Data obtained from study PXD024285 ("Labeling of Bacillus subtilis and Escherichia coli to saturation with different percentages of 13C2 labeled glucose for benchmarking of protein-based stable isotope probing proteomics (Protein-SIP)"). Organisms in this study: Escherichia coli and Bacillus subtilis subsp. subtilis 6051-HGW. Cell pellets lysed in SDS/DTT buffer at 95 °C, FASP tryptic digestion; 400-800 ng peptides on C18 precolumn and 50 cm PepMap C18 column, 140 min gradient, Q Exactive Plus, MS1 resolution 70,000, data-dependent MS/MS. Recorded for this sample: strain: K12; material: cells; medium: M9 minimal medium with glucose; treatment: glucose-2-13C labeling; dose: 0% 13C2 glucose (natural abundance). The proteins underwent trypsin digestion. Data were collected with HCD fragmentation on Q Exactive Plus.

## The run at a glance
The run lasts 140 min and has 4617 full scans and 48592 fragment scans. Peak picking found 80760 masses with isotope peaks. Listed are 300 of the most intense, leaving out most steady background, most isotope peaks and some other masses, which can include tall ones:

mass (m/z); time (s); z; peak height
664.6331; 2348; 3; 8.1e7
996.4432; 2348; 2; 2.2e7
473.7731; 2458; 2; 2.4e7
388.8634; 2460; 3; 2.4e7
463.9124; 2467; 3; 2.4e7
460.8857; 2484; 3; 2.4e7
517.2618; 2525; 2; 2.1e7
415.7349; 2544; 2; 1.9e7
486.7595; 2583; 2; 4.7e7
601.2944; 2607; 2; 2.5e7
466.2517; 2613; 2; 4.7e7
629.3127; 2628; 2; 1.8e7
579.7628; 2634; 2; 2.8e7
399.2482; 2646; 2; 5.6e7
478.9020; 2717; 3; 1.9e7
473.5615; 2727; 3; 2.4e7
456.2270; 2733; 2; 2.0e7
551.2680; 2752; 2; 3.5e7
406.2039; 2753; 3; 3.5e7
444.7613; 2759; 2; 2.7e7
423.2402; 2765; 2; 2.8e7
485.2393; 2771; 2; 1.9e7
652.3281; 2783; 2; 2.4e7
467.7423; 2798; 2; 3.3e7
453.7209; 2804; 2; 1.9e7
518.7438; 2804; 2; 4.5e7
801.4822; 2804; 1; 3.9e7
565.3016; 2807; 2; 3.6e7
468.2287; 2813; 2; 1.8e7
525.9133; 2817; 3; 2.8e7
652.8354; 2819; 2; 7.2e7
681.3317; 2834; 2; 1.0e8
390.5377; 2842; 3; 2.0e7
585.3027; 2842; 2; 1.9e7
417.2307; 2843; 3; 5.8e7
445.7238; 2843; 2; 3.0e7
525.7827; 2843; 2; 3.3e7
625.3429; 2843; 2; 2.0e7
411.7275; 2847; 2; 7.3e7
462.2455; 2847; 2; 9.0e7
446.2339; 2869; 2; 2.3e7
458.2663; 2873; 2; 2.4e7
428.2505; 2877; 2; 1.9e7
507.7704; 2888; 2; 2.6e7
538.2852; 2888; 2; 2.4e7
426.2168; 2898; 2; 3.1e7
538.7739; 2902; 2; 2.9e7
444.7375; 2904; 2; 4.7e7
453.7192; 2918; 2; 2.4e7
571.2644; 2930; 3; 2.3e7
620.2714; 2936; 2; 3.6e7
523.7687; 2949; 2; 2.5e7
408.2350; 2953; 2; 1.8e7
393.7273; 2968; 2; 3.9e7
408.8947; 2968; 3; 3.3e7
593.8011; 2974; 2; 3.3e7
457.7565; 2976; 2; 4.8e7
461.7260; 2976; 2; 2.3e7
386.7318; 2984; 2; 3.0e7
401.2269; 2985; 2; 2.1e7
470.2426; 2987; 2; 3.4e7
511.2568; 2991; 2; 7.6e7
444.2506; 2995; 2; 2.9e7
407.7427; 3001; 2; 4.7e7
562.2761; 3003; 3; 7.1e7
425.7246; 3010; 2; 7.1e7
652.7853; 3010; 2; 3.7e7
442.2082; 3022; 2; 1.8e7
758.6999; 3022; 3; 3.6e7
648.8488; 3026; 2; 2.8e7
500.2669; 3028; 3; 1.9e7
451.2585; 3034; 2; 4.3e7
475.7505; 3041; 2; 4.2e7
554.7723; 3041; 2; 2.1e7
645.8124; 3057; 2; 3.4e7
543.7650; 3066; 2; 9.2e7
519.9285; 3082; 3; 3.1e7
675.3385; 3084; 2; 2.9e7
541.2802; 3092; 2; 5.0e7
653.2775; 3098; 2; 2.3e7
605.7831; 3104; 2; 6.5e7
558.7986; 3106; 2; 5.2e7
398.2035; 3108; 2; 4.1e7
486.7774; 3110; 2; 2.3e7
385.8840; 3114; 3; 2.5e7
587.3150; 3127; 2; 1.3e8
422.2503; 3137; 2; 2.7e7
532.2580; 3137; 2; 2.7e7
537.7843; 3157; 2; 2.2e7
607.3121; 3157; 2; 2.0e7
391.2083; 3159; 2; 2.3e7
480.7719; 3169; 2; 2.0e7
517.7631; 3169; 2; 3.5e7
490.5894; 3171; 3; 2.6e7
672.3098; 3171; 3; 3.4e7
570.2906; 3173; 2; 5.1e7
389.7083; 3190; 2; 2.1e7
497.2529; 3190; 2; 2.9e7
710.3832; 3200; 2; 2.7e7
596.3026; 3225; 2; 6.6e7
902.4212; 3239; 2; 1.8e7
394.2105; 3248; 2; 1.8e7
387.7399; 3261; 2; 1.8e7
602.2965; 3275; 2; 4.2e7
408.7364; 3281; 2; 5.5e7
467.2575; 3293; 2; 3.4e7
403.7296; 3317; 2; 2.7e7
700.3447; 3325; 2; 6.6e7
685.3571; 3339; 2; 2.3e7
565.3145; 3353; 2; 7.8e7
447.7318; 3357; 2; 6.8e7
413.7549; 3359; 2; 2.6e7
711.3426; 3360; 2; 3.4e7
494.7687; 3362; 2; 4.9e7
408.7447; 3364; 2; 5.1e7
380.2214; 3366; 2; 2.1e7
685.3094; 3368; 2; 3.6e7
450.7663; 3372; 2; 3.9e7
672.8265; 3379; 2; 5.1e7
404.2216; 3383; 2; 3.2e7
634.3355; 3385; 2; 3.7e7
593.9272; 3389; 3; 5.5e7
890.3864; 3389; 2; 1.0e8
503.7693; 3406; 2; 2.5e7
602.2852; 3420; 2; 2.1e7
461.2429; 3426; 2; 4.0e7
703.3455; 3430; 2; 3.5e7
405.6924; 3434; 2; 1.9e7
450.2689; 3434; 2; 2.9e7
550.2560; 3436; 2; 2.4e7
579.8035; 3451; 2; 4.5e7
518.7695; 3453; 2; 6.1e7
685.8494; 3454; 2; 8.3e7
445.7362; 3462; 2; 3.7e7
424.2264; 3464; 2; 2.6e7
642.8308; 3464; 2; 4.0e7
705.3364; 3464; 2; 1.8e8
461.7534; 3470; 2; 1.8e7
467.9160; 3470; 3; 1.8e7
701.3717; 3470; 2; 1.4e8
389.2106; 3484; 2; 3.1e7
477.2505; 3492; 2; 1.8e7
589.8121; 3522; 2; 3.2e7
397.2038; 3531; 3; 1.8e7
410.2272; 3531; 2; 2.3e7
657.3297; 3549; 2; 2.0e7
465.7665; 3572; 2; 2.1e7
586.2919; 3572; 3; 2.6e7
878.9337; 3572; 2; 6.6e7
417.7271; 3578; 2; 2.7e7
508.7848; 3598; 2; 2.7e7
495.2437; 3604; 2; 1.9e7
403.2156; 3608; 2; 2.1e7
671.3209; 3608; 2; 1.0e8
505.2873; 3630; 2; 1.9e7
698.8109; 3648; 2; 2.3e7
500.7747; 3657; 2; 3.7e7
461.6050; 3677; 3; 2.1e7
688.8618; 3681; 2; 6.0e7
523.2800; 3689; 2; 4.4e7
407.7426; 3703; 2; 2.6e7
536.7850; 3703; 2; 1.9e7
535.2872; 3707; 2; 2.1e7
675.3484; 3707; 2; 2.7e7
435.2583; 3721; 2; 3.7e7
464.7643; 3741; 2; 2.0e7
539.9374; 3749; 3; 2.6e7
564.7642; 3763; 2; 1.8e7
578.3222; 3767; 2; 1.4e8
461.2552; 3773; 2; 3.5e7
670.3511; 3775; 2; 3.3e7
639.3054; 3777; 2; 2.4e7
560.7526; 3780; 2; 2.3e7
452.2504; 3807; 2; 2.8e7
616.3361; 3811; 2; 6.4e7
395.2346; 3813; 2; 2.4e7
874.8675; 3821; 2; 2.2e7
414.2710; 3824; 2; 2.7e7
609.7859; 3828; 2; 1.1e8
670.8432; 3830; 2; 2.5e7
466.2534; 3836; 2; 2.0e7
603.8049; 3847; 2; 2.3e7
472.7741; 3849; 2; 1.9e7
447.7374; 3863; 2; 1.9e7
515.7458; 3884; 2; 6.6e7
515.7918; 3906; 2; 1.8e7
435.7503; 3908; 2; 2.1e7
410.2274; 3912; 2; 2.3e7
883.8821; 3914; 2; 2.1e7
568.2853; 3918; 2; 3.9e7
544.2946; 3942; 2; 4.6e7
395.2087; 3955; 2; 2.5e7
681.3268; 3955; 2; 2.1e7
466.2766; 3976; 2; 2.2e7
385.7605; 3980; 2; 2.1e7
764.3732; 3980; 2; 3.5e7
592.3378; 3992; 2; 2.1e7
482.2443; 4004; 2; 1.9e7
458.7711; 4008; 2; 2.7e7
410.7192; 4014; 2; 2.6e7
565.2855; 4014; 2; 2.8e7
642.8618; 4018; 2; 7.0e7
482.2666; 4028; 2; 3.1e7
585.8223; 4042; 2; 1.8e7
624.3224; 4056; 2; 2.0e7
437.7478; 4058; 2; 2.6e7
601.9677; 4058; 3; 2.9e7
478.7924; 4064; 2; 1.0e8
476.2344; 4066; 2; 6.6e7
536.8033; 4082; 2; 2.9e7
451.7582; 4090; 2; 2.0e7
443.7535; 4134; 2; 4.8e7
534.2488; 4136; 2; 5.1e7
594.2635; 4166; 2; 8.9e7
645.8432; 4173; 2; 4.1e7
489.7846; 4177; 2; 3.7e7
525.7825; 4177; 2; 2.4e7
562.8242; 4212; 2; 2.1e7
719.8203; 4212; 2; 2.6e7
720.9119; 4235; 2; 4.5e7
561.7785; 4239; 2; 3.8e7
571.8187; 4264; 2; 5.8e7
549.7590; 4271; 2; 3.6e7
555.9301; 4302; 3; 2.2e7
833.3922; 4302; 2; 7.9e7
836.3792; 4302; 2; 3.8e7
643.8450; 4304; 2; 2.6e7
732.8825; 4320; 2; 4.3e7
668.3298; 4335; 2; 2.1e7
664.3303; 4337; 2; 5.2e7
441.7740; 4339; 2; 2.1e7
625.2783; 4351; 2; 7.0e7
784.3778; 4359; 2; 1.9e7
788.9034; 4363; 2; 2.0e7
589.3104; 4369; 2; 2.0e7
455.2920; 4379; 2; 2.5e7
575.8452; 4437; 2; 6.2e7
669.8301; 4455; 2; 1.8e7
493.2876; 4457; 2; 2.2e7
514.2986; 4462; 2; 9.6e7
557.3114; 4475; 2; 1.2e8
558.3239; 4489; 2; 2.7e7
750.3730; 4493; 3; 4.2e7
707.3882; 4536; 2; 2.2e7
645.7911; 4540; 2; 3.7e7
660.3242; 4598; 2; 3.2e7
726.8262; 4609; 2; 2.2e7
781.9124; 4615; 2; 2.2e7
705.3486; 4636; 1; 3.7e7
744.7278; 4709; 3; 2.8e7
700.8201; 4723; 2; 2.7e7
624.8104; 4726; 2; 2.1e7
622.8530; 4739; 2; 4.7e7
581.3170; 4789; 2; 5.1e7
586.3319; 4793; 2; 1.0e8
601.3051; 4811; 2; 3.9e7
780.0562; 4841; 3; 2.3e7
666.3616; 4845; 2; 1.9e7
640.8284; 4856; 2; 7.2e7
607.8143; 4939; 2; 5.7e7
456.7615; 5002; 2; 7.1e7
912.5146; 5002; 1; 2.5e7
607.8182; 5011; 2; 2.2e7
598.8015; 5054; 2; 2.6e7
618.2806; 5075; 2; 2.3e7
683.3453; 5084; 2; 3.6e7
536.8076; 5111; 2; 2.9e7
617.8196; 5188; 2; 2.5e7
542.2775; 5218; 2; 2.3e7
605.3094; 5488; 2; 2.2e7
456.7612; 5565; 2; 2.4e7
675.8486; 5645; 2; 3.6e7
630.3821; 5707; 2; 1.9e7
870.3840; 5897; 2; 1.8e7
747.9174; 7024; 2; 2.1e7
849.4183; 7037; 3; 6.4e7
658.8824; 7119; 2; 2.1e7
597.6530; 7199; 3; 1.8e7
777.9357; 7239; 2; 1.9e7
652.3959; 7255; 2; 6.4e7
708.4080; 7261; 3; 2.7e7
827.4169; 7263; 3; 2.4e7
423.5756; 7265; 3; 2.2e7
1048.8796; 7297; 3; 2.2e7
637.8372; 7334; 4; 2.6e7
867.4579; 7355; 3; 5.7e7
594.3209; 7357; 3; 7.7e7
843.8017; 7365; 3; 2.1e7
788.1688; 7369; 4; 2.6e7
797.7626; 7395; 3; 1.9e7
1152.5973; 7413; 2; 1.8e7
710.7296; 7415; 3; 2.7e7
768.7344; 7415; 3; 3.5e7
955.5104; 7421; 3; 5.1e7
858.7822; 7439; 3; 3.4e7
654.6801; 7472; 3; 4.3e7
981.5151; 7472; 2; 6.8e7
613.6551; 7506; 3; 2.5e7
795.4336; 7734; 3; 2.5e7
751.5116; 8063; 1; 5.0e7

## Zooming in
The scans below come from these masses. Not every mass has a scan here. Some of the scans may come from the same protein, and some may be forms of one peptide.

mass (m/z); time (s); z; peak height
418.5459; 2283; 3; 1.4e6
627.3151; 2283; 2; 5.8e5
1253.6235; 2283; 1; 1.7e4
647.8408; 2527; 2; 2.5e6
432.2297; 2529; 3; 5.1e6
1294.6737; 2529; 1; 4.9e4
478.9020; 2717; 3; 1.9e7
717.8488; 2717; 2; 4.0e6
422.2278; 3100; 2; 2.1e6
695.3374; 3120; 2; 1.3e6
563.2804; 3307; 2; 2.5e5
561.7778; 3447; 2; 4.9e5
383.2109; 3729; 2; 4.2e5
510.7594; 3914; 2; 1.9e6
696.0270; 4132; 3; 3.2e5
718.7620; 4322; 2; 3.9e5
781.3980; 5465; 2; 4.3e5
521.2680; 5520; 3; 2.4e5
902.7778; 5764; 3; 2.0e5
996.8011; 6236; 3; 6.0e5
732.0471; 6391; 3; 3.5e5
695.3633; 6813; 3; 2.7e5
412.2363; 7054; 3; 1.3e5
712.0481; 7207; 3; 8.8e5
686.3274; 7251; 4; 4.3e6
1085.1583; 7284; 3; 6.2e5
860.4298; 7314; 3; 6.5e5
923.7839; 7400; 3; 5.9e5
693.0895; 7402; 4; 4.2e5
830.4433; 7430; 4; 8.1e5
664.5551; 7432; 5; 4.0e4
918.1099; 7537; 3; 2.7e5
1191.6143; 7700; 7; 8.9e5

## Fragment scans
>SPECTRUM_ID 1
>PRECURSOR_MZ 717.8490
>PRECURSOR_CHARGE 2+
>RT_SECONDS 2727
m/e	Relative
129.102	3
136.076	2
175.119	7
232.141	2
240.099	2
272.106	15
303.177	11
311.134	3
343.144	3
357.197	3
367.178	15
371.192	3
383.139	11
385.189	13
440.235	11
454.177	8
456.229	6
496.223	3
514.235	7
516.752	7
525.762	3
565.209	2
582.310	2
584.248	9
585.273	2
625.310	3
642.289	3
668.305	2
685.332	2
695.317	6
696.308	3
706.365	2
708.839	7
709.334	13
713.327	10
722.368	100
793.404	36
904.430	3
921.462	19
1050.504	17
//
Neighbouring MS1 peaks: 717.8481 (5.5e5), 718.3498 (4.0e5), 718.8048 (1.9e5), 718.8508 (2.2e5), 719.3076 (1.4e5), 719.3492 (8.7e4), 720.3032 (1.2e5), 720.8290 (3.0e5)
Match: ARM[+15.9949]TVFASDGHAR - 90%
Source protein: Oxalate decarboxylase OxdC (oxdC, O34714, Bacillus subtilis)
Fragment annotation: 175.119: y1, 440.235: y4, 642.289: y6, 695.317: y7-H2O, 696.308: y7-NH3, 708.839: prec-H2O++, 709.334: prec-NH3++, 713.327: y7, 722.368: b6, 793.404: b7

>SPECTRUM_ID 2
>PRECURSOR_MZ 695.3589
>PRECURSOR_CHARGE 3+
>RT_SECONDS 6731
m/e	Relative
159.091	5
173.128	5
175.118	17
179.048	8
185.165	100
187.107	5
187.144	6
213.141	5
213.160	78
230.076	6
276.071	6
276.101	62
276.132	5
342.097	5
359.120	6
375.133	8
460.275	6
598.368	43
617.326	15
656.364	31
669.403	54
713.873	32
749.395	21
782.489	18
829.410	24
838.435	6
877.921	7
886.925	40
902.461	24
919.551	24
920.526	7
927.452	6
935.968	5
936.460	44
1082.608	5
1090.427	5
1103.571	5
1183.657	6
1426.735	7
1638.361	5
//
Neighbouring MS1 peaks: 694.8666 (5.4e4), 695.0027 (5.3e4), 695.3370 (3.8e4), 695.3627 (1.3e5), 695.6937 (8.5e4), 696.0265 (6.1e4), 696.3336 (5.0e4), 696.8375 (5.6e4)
Match: no peptide assigned

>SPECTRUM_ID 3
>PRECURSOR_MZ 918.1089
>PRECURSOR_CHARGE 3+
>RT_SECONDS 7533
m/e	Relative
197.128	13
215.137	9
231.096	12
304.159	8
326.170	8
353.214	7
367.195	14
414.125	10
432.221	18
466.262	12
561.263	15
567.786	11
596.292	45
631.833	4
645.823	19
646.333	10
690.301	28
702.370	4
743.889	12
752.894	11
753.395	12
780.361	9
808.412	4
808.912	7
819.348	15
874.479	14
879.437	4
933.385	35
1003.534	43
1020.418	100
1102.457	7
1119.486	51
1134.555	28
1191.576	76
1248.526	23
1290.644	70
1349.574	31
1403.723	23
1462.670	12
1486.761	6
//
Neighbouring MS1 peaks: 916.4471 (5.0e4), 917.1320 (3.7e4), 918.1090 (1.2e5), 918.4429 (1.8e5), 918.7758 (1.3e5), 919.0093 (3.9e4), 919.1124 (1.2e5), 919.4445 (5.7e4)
Match: [-17.0265]-QLAAVAHSLEMGVLTEVSNEEEQER - 99%
Source protein: Tryptophan biosynthesis protein TrpCF (trpC, P00909)
Fragment annotation: 197.128: a2, 215.137: int LT, 231.096: int TE, 304.159: y2, 367.195: b4, 432.221: y3, 466.262: b5, 561.263: y4, 567.786: b11++, 596.292: b12++, 645.823: b13++, 690.301: y5, 702.370: b14++, 743.889: b15-H2O++, 752.894: b15++, 753.395: b15++ isotope, 808.412: b16-H2O++, 808.912: b16-NH3++, 819.348: y6, 874.479: b9, 933.385: y7, 1003.534: b10, 1020.418: y8, 1102.457: y9-NH3, 1119.486: y9, 1134.555: b11, 1191.576: b12, 1248.526: y10, 1290.644: b13, 1349.574: y11, 1403.723: b14, 1462.670: y12, 1486.761: b15-H2O

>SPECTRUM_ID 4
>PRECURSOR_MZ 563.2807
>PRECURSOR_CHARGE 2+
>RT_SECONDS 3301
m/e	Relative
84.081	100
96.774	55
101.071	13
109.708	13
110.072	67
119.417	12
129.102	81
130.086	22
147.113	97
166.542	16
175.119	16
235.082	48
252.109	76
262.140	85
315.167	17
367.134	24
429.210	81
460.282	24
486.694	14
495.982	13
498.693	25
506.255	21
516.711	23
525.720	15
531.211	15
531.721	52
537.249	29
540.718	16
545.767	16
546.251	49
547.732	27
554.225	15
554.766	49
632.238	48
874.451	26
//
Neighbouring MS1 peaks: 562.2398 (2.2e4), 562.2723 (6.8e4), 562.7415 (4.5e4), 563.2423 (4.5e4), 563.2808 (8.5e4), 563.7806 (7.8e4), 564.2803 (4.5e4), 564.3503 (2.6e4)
Match: NHDIADVVDK - 99%
Source protein: Tryptophan biosynthesis protein TrpCF (trpC, P00909)
Fragment annotation: 84.081: imm. K-NH3, 110.072: imm. H, 129.102: y1-H2O, 130.086: y1-NH3, 147.113: y1, 235.082: b2-NH3, 252.109: b2, 262.140: y2, 367.134: b3, 506.255: y9++, 554.766: prec-NH3++, 874.451: y8

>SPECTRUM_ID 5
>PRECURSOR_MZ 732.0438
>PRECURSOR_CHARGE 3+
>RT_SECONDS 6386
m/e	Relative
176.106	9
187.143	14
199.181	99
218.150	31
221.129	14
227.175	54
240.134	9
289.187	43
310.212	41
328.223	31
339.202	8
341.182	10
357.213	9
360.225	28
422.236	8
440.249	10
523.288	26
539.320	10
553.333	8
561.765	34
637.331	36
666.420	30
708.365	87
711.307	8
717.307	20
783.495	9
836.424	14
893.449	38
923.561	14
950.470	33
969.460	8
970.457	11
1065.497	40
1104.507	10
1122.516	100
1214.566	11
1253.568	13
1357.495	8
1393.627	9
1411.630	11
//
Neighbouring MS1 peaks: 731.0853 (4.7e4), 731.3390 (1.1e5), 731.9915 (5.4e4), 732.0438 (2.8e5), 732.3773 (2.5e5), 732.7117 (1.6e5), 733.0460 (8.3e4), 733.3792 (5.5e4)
Match: no confident match

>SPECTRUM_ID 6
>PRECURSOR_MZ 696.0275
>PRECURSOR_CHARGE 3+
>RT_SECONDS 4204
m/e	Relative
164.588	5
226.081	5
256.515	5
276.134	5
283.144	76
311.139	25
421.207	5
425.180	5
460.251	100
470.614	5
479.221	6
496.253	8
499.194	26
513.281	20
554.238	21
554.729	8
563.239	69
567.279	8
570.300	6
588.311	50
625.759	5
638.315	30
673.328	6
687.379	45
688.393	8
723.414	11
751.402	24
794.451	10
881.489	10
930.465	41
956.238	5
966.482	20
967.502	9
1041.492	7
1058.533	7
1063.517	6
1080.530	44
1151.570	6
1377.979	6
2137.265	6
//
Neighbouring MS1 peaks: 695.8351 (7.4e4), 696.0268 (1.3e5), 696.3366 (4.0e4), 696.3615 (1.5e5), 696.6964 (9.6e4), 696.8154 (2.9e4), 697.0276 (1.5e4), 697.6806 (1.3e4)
Match: KQQQPLASFQNEVQPSTR - 99%
Source protein: Tryptophan biosynthesis protein TrpCF (trpC, P00909)
Fragment annotation: 276.134: int FQ, 460.251: y4, 496.253: b4-NH3, 513.281: b4, 570.300: y5-H2O, 588.311: y5, 673.328: y12-H2O++, 687.379: y6, 723.414: b6, 794.451: b7, 881.489: b8, 930.465: y8, 1041.492: y9-NH3, 1058.533: y9

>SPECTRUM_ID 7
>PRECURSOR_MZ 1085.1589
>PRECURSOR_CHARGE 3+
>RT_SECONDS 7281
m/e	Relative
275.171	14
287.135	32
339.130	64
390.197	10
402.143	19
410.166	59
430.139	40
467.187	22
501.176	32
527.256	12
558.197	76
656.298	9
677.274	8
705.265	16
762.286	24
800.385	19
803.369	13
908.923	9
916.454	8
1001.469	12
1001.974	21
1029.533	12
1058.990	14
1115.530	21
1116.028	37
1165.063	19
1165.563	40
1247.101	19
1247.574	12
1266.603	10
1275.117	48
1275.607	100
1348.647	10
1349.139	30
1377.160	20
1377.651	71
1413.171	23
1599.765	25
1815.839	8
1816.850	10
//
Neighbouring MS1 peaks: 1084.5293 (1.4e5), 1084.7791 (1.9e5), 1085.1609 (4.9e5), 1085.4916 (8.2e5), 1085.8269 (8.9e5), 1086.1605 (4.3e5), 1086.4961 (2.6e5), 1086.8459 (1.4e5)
Match: [-17.0265]-QTGC[+57.0215]AGFGYVLDSVSEPDKDDLLFEHDGAK - 99%
Source protein: Iron-sulfur cluster assembly protein SufA (sufA, P77667)
Fragment annotation: 275.171: y3, 390.197: y4, 402.143: a4, 430.139: b4, 501.176: b5, 527.256: y5, 558.197: b6, 656.298: y6, 677.274: a7, 705.265: b7, 762.286: b8, 800.385: y14++, 803.369: y7, 916.454: y8, 1001.469: y18++, 1001.974: y18++ isotope, 1029.533: y9, 1058.990: y19++, 1115.530: y20++, 1116.028: y20++ isotope, 1165.063: y21++, 1165.563: y21++ isotope, 1266.603: y23-NH3++, 1275.117: y23++, 1348.647: y24++, 1349.139: y24++ isotope, 1377.160: y25++, 1599.765: y14, 1815.839: y16, 1816.850: y16 isotope

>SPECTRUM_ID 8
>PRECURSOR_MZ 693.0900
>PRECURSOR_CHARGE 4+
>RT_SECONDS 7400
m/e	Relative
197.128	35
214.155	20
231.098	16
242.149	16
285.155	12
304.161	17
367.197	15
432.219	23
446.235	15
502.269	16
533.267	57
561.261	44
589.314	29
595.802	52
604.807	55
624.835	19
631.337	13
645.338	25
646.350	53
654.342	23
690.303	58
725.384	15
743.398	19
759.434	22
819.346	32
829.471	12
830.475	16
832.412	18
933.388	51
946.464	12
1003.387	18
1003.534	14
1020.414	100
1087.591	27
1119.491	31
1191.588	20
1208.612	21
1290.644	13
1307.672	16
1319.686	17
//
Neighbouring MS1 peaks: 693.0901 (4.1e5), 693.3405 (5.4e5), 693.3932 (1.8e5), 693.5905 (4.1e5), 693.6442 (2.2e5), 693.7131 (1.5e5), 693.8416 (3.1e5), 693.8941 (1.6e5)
Compared with scan 3, this peptide measures about 17.03 Da heavier. The peaks in common include scan 3's y2, y3, y4, y5, y6, y7, y8 and y9. Moved by the same mass, divided by the ion's charge: that scan's b12 to 1208.612, b12++ to 604.807, b13 to 1307.672, b13++ to 654.342.
Match: QLAAVAHSLEMGVLTEVSNEEEQER - 90%
Source protein: Tryptophan biosynthesis protein TrpCF (trpC, P00909)
Fragment annotation: 214.155: a2, 231.098: int TE, 242.149: b2, 304.161: y2, 367.197: b4-NH3, 432.219: y3, 561.261: y4, 595.802: b12-H2O++, 604.807: b12++, 645.338: b13-H2O++, 654.342: b13++, 690.303: y5, 819.346: y6, 933.388: y7, 1003.387: y8-NH3, 1020.414: y8, 1119.491: y9, 1191.588: b12-NH3, 1208.612: b12, 1290.644: b13-NH3, 1307.672: b13

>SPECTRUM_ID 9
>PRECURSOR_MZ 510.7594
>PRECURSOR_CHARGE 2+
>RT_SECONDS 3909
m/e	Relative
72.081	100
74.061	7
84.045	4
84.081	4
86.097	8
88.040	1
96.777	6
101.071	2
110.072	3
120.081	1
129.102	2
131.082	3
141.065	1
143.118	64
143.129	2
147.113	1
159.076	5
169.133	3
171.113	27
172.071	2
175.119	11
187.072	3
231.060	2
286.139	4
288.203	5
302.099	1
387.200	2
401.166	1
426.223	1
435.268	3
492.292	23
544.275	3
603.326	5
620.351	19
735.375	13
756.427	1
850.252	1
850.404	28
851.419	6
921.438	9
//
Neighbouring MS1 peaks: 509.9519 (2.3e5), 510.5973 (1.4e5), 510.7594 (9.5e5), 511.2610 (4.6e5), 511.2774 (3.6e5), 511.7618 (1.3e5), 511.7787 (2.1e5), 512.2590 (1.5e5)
Match: VADDQGFLR - 99%
Source protein: Ferric enterobactin-binding periplasmic protein FepB (fepB, P0AEL6)
Fragment annotation: 72.081: imm. V, 84.045: imm. Q-NH3, 86.097: imm. L/I, 88.040: imm. D, 101.071: imm. Q, 120.081: imm. F, 143.118: a2, 159.076: int AD-CO, 171.113: b2, 175.119: y1, 187.072: int AD, 231.060: int DD, 286.139: b3, 288.203: y2, 302.099: int ADD, 401.166: b4, 435.268: y3, 492.292: y4, 603.326: y5-NH3, 620.351: y5, 735.375: y6, 850.404: y7, 921.438: y8

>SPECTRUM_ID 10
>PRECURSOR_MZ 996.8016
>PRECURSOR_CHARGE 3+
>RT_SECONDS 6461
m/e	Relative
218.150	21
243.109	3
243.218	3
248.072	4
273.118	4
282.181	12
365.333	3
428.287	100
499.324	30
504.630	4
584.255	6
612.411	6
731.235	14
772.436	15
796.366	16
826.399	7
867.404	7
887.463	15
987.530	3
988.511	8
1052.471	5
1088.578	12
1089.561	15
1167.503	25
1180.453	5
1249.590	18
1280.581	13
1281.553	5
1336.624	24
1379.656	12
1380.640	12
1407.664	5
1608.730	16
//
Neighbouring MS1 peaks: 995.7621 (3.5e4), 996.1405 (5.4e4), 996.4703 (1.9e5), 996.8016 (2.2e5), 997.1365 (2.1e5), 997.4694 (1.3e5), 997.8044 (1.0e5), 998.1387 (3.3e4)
Match: unknown

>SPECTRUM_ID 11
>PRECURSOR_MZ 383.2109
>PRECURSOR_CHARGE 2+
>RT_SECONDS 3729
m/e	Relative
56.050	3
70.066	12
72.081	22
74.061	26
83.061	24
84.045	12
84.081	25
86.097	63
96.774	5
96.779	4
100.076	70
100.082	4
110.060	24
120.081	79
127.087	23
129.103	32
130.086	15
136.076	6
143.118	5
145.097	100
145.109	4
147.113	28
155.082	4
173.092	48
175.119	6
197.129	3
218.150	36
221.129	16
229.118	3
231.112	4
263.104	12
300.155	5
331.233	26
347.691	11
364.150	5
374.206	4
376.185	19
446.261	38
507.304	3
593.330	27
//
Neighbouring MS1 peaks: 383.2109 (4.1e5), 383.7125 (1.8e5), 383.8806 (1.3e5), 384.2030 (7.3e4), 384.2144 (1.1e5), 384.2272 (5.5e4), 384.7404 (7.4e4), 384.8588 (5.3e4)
Match: ATFDLAK - 99%
Source protein: D-galactose/methyl-galactoside binding periplasmic protein MglB (mglB, P0AEE5)
Fragment annotation: 74.061: imm. T, 84.081: imm. K-NH3, 86.097: imm. L/I, 120.081: imm. F, 129.103: y1-H2O, 130.086: y1-NH3, 145.097: a2, 147.113: y1, 155.082: b2-H2O, 173.092: b2, 218.150: y2, 229.118: int DL, 263.104: int FD, 300.155: int DLA, 331.233: y3, 347.691: y6++, 364.150: int TFD, 374.206: prec-H2O++, 376.185: int FDL, 446.261: y4, 593.330: y5

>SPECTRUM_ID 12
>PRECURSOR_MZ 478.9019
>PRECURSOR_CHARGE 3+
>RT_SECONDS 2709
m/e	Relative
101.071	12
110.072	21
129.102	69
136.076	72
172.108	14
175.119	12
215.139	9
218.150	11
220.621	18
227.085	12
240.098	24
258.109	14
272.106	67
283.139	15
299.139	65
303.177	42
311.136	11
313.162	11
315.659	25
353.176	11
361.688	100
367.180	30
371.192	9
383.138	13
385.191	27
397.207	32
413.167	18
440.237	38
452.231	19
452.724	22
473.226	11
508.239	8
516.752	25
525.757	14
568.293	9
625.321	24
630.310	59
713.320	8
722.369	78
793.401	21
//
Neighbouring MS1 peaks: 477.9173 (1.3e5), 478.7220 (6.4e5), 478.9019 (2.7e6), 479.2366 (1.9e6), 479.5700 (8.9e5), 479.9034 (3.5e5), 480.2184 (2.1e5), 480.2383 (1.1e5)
The same neutral mass as scan 1, at another charge and at about the same time. The peaks in common include that scan's b6, b7, y1, y4 and y7.
Match: ARM[+15.9949]TVFASDGHAR - 90%
Source protein: Oxalate decarboxylase OxdC (oxdC, O34714, Bacillus subtilis)
Fragment annotation: 110.072: imm. H, 175.119: y1, 220.621: y4++, 353.176: b6-NH3++, 361.688: b6++, 397.207: b7++, 440.237: y4, 473.226: prec-NH3+++, 713.320: y7, 722.369: b6, 793.401: b7

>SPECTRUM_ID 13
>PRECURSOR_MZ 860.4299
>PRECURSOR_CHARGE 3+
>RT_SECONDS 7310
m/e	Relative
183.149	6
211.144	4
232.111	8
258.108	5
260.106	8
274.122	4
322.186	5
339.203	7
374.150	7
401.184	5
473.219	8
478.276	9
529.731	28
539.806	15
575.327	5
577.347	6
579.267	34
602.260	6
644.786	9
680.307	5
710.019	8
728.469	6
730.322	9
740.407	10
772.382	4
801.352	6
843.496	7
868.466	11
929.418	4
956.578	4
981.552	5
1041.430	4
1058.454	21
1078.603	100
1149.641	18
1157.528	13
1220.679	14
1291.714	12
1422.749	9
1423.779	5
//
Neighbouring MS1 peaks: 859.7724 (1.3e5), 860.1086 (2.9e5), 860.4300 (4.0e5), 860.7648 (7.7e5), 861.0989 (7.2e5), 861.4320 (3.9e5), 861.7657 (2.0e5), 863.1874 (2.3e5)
Match: C[+57.0215]VNVEQAQEVMAAAPLQYVGVFR - 99%
Source protein: Tryptophan biosynthesis protein TrpCF (trpC, P00909)
Fragment annotation: 183.149: int PL-CO, 211.144: int PL, 232.111: a2, 258.108: int EQ, 260.106: b2, 274.122: int MAA, 322.186: y2, 339.203: int PLQ, 374.150: b3, 473.219: b4, 478.276: y4, 539.806: y9++, 575.327: y10++, 577.347: y5, 602.260: b5, 730.322: b6, 740.407: y6, 801.352: b7, 868.466: y7, 929.418: b8, 981.552: y8, 1041.430: b9-NH3, 1058.454: b9, 1078.603: y9, 1149.641: y10, 1157.528: b10, 1220.679: y11, 1291.714: y12, 1422.749: y13

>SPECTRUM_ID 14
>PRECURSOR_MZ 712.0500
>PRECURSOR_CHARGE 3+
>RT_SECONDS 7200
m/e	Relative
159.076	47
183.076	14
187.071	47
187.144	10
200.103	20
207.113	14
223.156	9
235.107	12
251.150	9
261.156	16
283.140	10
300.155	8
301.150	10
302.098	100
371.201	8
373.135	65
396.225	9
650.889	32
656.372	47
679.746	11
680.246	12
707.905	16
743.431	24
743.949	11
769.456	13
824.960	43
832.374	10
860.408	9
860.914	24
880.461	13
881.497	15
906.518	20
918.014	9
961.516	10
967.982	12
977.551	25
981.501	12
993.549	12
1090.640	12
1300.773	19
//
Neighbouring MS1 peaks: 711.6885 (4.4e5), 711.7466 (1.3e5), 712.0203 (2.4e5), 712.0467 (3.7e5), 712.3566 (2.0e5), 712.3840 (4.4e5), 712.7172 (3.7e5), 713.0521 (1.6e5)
Match: DADAIYANPLLAHLPAVQNK - 99%
Source protein: Ferric enterobactin-binding periplasmic protein FepB (fepB, P0AEL6)
Fragment annotation: 159.076: a2, 187.071: b2, 207.113: int YA-CO, 223.156: int HL-CO, 235.107: int YA, 251.150: int HL, 261.156: y2, 283.140: int ANP, 300.155: int DAI, 302.098: b3, 371.201: y3-H2O, 373.135: b4, 396.225: int ANPL, 650.889: y12++, 656.372: y6, 707.905: y13++, 743.431: y14++, 769.456: y7, 824.960: y15++, 881.497: y16++, 906.518: y8, 977.551: y9, 1090.640: y10, 1300.773: y12

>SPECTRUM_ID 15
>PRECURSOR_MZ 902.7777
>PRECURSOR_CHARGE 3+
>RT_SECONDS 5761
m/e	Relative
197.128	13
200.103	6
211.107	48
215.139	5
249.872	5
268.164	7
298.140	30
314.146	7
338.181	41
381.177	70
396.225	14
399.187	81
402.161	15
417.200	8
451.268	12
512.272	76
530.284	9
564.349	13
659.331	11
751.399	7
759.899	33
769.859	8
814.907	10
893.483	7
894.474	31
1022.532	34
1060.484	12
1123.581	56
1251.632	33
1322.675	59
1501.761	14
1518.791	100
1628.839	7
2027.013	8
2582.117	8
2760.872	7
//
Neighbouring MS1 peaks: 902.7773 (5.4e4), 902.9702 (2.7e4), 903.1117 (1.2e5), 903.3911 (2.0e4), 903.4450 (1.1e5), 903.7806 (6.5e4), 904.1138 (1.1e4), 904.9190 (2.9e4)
Match: [+42.0106]-SVSTLESENAQPVAQTQNSELIYR - 99%
Source protein: Xanthine permease XanP (xanP, P0AGN1)
Fragment annotation: 197.128: int PV, 200.103: int AQ, 211.107: b2-H2O, 215.139: int TL, 268.164: int PVA, 298.140: b3-H2O, 314.146: int NAQ, 338.181: y2, 396.225: int AQPV, 399.187: b4-H2O, 402.161: int SENA, 417.200: b4, 451.268: y3, 512.272: b5-H2O, 530.284: b5, 564.349: y4, 659.331: b6, 751.399: y13-NH3++, 759.899: y13++, 894.474: y7, 1022.532: y8, 1060.484: b10, 1123.581: y9, 1251.632: y10, 1322.675: y11, 1501.761: y13-NH3, 1518.791: y13, 1628.839: y14-H2O

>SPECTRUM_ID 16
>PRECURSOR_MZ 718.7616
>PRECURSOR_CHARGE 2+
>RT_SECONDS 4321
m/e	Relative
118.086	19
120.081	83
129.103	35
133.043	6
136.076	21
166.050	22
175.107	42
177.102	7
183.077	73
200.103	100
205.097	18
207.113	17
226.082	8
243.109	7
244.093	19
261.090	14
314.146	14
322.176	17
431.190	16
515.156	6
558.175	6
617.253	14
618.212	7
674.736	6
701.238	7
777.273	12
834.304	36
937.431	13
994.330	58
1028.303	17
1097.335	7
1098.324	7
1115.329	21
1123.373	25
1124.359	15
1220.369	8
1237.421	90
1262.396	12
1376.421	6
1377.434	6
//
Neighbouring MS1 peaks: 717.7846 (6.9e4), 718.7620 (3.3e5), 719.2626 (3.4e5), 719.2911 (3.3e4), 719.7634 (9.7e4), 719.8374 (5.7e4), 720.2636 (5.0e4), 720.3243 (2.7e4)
Match: AQNEC[+57.0215]GC[+57.0215]GESFGV plus a sodium ion in place of a proton (+21.982 Da), site not determined - 90%
Source protein: Iron-sulfur cluster assembly protein SufA (sufA, P77667)
Fragment annotation: 118.086: y1, 120.081: imm. F, 133.043: imm. C(cam), 175.107: y2, 177.102: int FG-CO, 183.077: b2-NH3, 200.103: b2, 205.097: int FG, 226.082: int NE-H2O, 243.109: int QN, 244.093: int NE, 314.146: b3, 322.176: y3, 617.253: y6, 777.273: y7, 834.304: y8, 994.330: y9, 1028.303: b9, 1097.335: b10-H2O, 1098.324: b10-NH3, 1115.329: b10, 1123.373: y10, 1237.421: y11, 1262.396: b11

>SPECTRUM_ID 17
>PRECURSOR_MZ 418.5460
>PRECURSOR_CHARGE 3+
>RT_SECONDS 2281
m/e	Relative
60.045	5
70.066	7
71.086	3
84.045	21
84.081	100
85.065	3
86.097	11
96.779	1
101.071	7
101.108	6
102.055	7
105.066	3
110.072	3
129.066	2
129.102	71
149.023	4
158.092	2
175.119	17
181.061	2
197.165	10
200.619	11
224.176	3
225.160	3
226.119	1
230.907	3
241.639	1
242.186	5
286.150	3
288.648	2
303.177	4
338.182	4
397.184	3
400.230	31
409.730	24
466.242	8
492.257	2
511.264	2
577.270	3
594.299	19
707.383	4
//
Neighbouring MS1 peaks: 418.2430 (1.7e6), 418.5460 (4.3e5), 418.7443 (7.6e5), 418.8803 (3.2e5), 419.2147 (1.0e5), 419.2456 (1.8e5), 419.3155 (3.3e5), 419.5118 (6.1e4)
Match: GTHTLESQPQR - 90%
Source protein: Ferric enterobactin-binding periplasmic protein FepB (fepB, P0AEL6)
Fragment annotation: 60.045: imm. S, 70.066: imm. P, 84.045: imm. E-H2O, 86.097: imm. L/I, 101.071: imm. Q, 102.055: imm. E, 110.072: imm. H, 158.092: y1-NH3, 175.119: y1, 200.619: y3++, 286.150: y2-NH3, 303.177: y2, 397.184: b4, 400.230: y3, 492.257: b5-H2O, 511.264: y4-NH3

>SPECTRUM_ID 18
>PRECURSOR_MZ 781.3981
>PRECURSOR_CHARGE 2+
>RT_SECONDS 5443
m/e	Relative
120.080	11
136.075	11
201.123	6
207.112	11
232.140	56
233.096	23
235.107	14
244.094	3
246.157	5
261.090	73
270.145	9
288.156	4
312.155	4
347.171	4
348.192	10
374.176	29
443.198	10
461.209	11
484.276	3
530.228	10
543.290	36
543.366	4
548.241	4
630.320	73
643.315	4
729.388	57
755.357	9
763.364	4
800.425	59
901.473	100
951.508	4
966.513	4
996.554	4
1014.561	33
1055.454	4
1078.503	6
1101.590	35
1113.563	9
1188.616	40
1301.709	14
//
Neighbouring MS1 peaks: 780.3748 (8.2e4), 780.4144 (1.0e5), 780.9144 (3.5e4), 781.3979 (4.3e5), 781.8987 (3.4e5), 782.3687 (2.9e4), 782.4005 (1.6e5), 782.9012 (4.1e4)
Match: MELSSLTAVSPVDGR - 99%
Source protein: Adenylosuccinate lyase (purB, P0AB89)
Fragment annotation: 201.123: int LS, 232.140: y2, 233.096: a2, 261.090: b2, 270.145: int LSS-H2O, 288.156: int LSS, 312.155: int PVD, 347.171: y3, 374.176: b3, 443.198: b4-H2O, 461.209: b4, 530.228: b5-H2O, 543.290: y5, 548.241: b5, 630.320: y6, 643.315: b6-H2O, 729.388: y7, 800.425: y8, 901.473: y9, 996.554: y10-H2O, 1014.561: y10, 1101.590: y11, 1188.616: y12, 1301.709: y13

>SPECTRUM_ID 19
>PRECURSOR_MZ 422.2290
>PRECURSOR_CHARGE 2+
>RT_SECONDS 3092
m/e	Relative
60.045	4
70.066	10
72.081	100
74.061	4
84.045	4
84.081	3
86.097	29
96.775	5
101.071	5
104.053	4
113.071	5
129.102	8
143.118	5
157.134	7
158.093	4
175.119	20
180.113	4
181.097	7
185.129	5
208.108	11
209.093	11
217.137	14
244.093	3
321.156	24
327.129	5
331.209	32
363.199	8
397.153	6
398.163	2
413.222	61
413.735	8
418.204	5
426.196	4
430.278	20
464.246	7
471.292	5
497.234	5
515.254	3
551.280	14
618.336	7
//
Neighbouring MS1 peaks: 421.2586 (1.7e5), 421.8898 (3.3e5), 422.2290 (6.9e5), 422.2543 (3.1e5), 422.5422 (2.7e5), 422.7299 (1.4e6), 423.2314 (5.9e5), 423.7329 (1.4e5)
Match: QPGMVGVR - 98%
Source protein: Iron-sulfur cluster assembly protein SufA (sufA, P77667)
Fragment annotation: 70.066: imm. P, 72.081: imm. V, 84.045: imm. Q-NH3, 101.071: a1, 104.053: imm. M, 158.093: y1-NH3, 175.119: y1, 208.108: b2-H2O, 209.093: b2-NH3, 331.209: y3, 397.153: b4-NH3, 413.222: prec-H2O++, 430.278: y4, 618.336: y6

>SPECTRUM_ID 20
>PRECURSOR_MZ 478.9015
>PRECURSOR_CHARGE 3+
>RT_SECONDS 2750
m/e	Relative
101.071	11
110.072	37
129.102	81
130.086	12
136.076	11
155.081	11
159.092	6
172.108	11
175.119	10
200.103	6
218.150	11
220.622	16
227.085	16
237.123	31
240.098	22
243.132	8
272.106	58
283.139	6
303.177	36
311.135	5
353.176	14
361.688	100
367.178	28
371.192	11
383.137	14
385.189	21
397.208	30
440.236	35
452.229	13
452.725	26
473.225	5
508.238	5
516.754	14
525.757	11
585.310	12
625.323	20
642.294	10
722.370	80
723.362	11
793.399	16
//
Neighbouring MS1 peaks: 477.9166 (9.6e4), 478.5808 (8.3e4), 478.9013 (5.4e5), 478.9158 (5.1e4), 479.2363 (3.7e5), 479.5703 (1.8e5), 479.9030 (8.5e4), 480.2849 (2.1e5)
Same neutral mass as scan 1, at another charge and at about the same time. Shared peaks include that scan's b6, b7, y1, y4 and y6.
Match: ARM[+15.9949]TVFASDGHAR - 90%
Source protein: Oxalate decarboxylase OxdC (oxdC, O34714, Bacillus subtilis)
Fragment annotation: 110.072: imm. H, 175.119: y1, 220.622: y4++, 353.176: b6-NH3++, 361.688: b6++, 397.208: b7++, 440.236: y4, 473.225: prec-NH3+++, 642.294: y6, 722.370: b6, 793.399: b7

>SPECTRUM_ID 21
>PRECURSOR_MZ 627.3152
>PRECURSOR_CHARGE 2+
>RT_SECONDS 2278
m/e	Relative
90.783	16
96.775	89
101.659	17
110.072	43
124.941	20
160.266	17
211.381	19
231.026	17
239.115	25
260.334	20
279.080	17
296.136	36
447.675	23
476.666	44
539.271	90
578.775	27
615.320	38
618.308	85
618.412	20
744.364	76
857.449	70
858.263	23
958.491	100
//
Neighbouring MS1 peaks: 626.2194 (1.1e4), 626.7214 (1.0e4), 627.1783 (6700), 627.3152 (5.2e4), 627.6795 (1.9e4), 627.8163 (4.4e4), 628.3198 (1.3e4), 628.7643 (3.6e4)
Match: GTHTLESQPQR - 90%
Source protein: Ferric enterobactin-binding periplasmic protein FepB (fepB, P0AEL6)
Fragment annotation: 110.072: imm. H, 239.115: int TH, 296.136: b3, 539.271: y9-H2O++, 615.320: y5, 618.308: prec-H2O++, 744.364: y6, 857.449: y7, 958.491: y8

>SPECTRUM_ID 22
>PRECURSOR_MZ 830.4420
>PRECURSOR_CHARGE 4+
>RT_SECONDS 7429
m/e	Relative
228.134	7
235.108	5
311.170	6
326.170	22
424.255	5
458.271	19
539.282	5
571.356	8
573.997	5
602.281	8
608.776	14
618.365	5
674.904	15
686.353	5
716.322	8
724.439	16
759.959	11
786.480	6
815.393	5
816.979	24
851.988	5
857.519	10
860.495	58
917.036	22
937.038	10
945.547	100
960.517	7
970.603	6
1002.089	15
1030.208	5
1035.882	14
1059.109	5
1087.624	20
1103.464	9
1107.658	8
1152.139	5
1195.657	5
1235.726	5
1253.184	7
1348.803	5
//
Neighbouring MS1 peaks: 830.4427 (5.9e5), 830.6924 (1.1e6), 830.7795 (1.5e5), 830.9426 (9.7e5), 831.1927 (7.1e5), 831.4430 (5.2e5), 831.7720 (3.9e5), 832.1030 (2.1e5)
Match: VNPIDFENSEGNLGLSNAVLQHLASKLPVSR - 99%
Source protein: Adenylosuccinate lyase (purB, P0AB89)
Fragment annotation: 228.134: int NL, 311.170: b3, 326.170: int PID, 424.255: b4, 458.271: y4, 539.282: b5, 571.356: y5, 573.997: y16+++, 602.281: int PIDFE, 618.365: y11++, 674.904: y12++, 686.353: b6, 716.322: int PIDFEN, 724.439: y13++, 759.959: y14++, 786.480: y7, 815.393: b7, 816.979: y15++, 851.988: y16-NH3++, 857.519: y8, 860.495: y16++, 917.036: y17++, 937.038: y18-NH3++, 945.547: y18++, 970.603: y9, 1002.089: y19++, 1035.882: y29+++, 1059.109: y20++, 1087.624: y21++, 1107.658: y10, 1152.139: y22++, 1195.657: y23++, 1235.726: y11, 1348.803: y12

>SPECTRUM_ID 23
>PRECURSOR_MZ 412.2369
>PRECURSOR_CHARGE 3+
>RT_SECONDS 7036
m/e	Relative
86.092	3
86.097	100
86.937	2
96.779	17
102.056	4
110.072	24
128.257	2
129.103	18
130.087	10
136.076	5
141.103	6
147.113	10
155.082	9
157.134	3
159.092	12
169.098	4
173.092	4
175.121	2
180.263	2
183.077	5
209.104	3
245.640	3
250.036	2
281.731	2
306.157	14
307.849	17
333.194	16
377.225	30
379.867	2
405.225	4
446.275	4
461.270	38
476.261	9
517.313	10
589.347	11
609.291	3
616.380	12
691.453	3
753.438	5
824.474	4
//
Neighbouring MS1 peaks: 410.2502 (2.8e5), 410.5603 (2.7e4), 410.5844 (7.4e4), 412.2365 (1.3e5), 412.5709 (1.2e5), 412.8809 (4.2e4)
Match: EALPAHVAIWK - 99%
Source protein: Tryptophan biosynthesis protein TrpCF (trpC, P00909)
Fragment annotation: 86.097: imm. L/I, 102.056: a1, 110.072: imm. H, 129.103: y1-H2O, 130.087: y1-NH3, 141.103: int PA-CO, 147.113: y1, 159.092: imm. W, 169.098: int PA, 173.092: a2, 183.077: b2-H2O, 209.104: int AH, 306.157: int PAH, 307.849: y8+++, 333.194: y2, 377.225: y6++, 405.225: int PAHV, 446.275: y3, 461.270: y8++, 476.261: int PAHVA, 517.313: y4, 589.347: int PAHVAI, 616.380: y5, 753.438: y6, 824.474: y7

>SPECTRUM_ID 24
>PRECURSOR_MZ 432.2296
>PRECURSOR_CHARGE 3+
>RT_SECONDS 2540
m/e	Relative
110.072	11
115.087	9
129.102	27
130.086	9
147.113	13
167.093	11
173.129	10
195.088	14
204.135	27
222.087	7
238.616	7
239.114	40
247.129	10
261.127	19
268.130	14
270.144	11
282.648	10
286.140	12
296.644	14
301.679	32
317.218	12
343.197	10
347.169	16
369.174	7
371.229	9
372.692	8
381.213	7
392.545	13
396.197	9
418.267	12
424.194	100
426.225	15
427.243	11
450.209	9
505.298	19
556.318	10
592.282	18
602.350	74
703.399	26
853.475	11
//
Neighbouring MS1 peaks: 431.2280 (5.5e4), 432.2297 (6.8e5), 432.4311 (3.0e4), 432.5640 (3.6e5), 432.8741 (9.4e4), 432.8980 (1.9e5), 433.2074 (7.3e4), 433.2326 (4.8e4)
Match: THGQPATPSTIGK - 99%
Source protein: Adenylosuccinate lyase (purB, P0AB89)
Fragment annotation: 110.072: imm. H, 129.102: y1-H2O, 130.086: y1-NH3, 147.113: y1, 167.093: int HG-CO, 195.088: int HG, 204.135: y2, 239.114: b2, 261.127: b5++, 268.130: int TPS-H2O, 270.144: int PAT, 286.140: int TPS, 296.644: b6++, 301.679: y6++, 317.218: y3, 343.197: y7-H2O++, 347.169: b7++, 396.197: a4, 418.267: y4, 424.194: b4, 426.225: prec-H2O+++, 427.243: y9-H2O++, 505.298: y5, 592.282: b6, 602.350: y6, 703.399: y7, 853.475: y9-H2O

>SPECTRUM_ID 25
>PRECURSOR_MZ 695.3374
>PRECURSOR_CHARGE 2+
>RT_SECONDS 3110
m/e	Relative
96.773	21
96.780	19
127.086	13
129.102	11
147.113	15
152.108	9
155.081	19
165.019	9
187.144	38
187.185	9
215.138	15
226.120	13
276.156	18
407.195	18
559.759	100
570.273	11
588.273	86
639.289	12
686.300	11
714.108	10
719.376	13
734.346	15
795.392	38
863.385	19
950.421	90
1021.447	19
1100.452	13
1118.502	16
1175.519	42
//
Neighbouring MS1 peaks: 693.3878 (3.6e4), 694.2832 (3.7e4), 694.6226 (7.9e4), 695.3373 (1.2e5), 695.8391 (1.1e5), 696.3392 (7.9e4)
Match: LTGPASEQQAMEK - 99%
Source protein: NMN amidohydrolase-like protein YfaY (yfaY, P77808)
Fragment annotation: 127.086: int GP-CO, 129.102: y1-H2O, 147.113: y1, 155.081: int GP, 187.144: a2, 215.138: b2, 226.120: int GPA, 276.156: y2, 407.195: y3, 559.759: y10++, 588.273: y11++, 734.346: y6, 863.385: y7, 950.421: y8, 1021.447: y9, 1118.502: y10, 1175.519: y11

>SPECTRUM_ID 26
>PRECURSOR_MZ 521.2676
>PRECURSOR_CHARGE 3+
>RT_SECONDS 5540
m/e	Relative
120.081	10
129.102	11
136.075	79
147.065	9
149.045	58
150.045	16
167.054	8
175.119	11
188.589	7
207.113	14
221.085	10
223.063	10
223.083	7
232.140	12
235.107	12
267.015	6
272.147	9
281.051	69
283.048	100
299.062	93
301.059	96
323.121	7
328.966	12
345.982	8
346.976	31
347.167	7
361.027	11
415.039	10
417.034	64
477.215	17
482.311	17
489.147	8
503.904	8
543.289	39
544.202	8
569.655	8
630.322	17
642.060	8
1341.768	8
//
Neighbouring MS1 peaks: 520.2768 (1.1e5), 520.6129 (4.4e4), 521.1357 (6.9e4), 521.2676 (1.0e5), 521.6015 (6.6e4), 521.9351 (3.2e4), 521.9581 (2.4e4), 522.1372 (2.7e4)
Same neutral mass as scan 18, at another charge, but 2 min later. Recurring here: scan 18's y2, y3, y5 and y6.
Match: MELSSLTAVSPVDGR - 90%
Source protein: Adenylosuccinate lyase (purB, P0AB89)
Fragment annotation: 175.119: y1, 232.140: y2, 272.147: y5++, 347.167: y3, 543.289: y5, 630.322: y6

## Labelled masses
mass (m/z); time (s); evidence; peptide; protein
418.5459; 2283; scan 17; GTHTLESQPQR; fepB
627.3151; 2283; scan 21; GTHTLESQPQR; fepB
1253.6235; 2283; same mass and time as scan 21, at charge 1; GTHTLESQPQR; fepB
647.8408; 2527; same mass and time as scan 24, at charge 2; THGQPATPSTIGK; purB
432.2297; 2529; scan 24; THGQPATPSTIGK; purB
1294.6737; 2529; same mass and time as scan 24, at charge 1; THGQPATPSTIGK; purB
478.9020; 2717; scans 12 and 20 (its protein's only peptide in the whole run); ARM[+15.9949]TVFASDGHAR; oxdC (rests on one peptide)
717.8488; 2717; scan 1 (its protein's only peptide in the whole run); ARM[+15.9949]TVFASDGHAR; oxdC (rests on one peptide)
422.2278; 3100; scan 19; QPGMVGVR; sufA
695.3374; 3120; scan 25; LTGPASEQQAMEK; yfaY
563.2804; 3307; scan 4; NHDIADVVDK; trpC
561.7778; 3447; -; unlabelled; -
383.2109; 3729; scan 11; ATFDLAK; mglB
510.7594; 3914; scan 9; VADDQGFLR; fepB
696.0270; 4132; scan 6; KQQQPLASFQNEVQPSTR; trpC
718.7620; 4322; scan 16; AQNEC[+57.0215]GC[+57.0215]GESFGV plus a sodium ion in place of a proton (+21.982 Da), site not determined; sufA
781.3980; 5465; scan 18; MELSSLTAVSPVDGR; purB
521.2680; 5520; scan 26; MELSSLTAVSPVDGR; purB
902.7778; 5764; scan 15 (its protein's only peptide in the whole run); [+42.0106]-SVSTLESENAQPVAQTQNSELIYR; xanP (rests on one peptide)
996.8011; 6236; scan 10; unlabelled; -
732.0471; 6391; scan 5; unlabelled; -
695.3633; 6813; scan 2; unlabelled; -
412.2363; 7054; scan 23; EALPAHVAIWK; trpC
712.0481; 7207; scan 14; DADAIYANPLLAHLPAVQNK; fepB
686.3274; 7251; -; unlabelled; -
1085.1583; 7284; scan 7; [-17.0265]-QTGC[+57.0215]AGFGYVLDSVSEPDKDDLLFEHDGAK; sufA
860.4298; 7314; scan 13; C[+57.0215]VNVEQAQEVMAAAPLQYVGVFR; trpC
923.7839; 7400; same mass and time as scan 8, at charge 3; QLAAVAHSLEMGVLTEVSNEEEQER; trpC
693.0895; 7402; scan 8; QLAAVAHSLEMGVLTEVSNEEEQER; trpC
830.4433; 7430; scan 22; VNPIDFENSEGNLGLSNAVLQHLASKLPVSR; purB
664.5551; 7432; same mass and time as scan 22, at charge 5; VNPIDFENSEGNLGLSNAVLQHLASKLPVSR; purB
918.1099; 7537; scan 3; [-17.0265]-QLAAVAHSLEMGVLTEVSNEEEQER; trpC
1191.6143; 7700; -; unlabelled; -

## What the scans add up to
- Scans 3, 4, 6, 8, 13 and 23: 5 peptides of Tryptophan biosynthesis protein TrpCF (trpC, P00909). These scans cover residues 21-38, 149-173, 291-323 and 348-358 of its 453 residues.
- Scans 7, 16 and 19: 3 peptides of Iron-sulfur cluster assembly protein SufA (sufA, P77667). These scans cover residues 35-42, 47-76 and 110-122 of its 122 residues.
- Scans 9, 14, 17 and 21: 3 peptides of Ferric enterobactin-binding periplasmic protein FepB (fepB, P0AEL6). These scans cover residues 38-48, 79-87 and 271-290 of its 318 residues.
- Scans 18, 22, 24 and 26: 3 peptides of Adenylosuccinate lyase (purB, P0AB89). These scans cover residues 1-15, 170-182 and 302-332 of its 456 residues.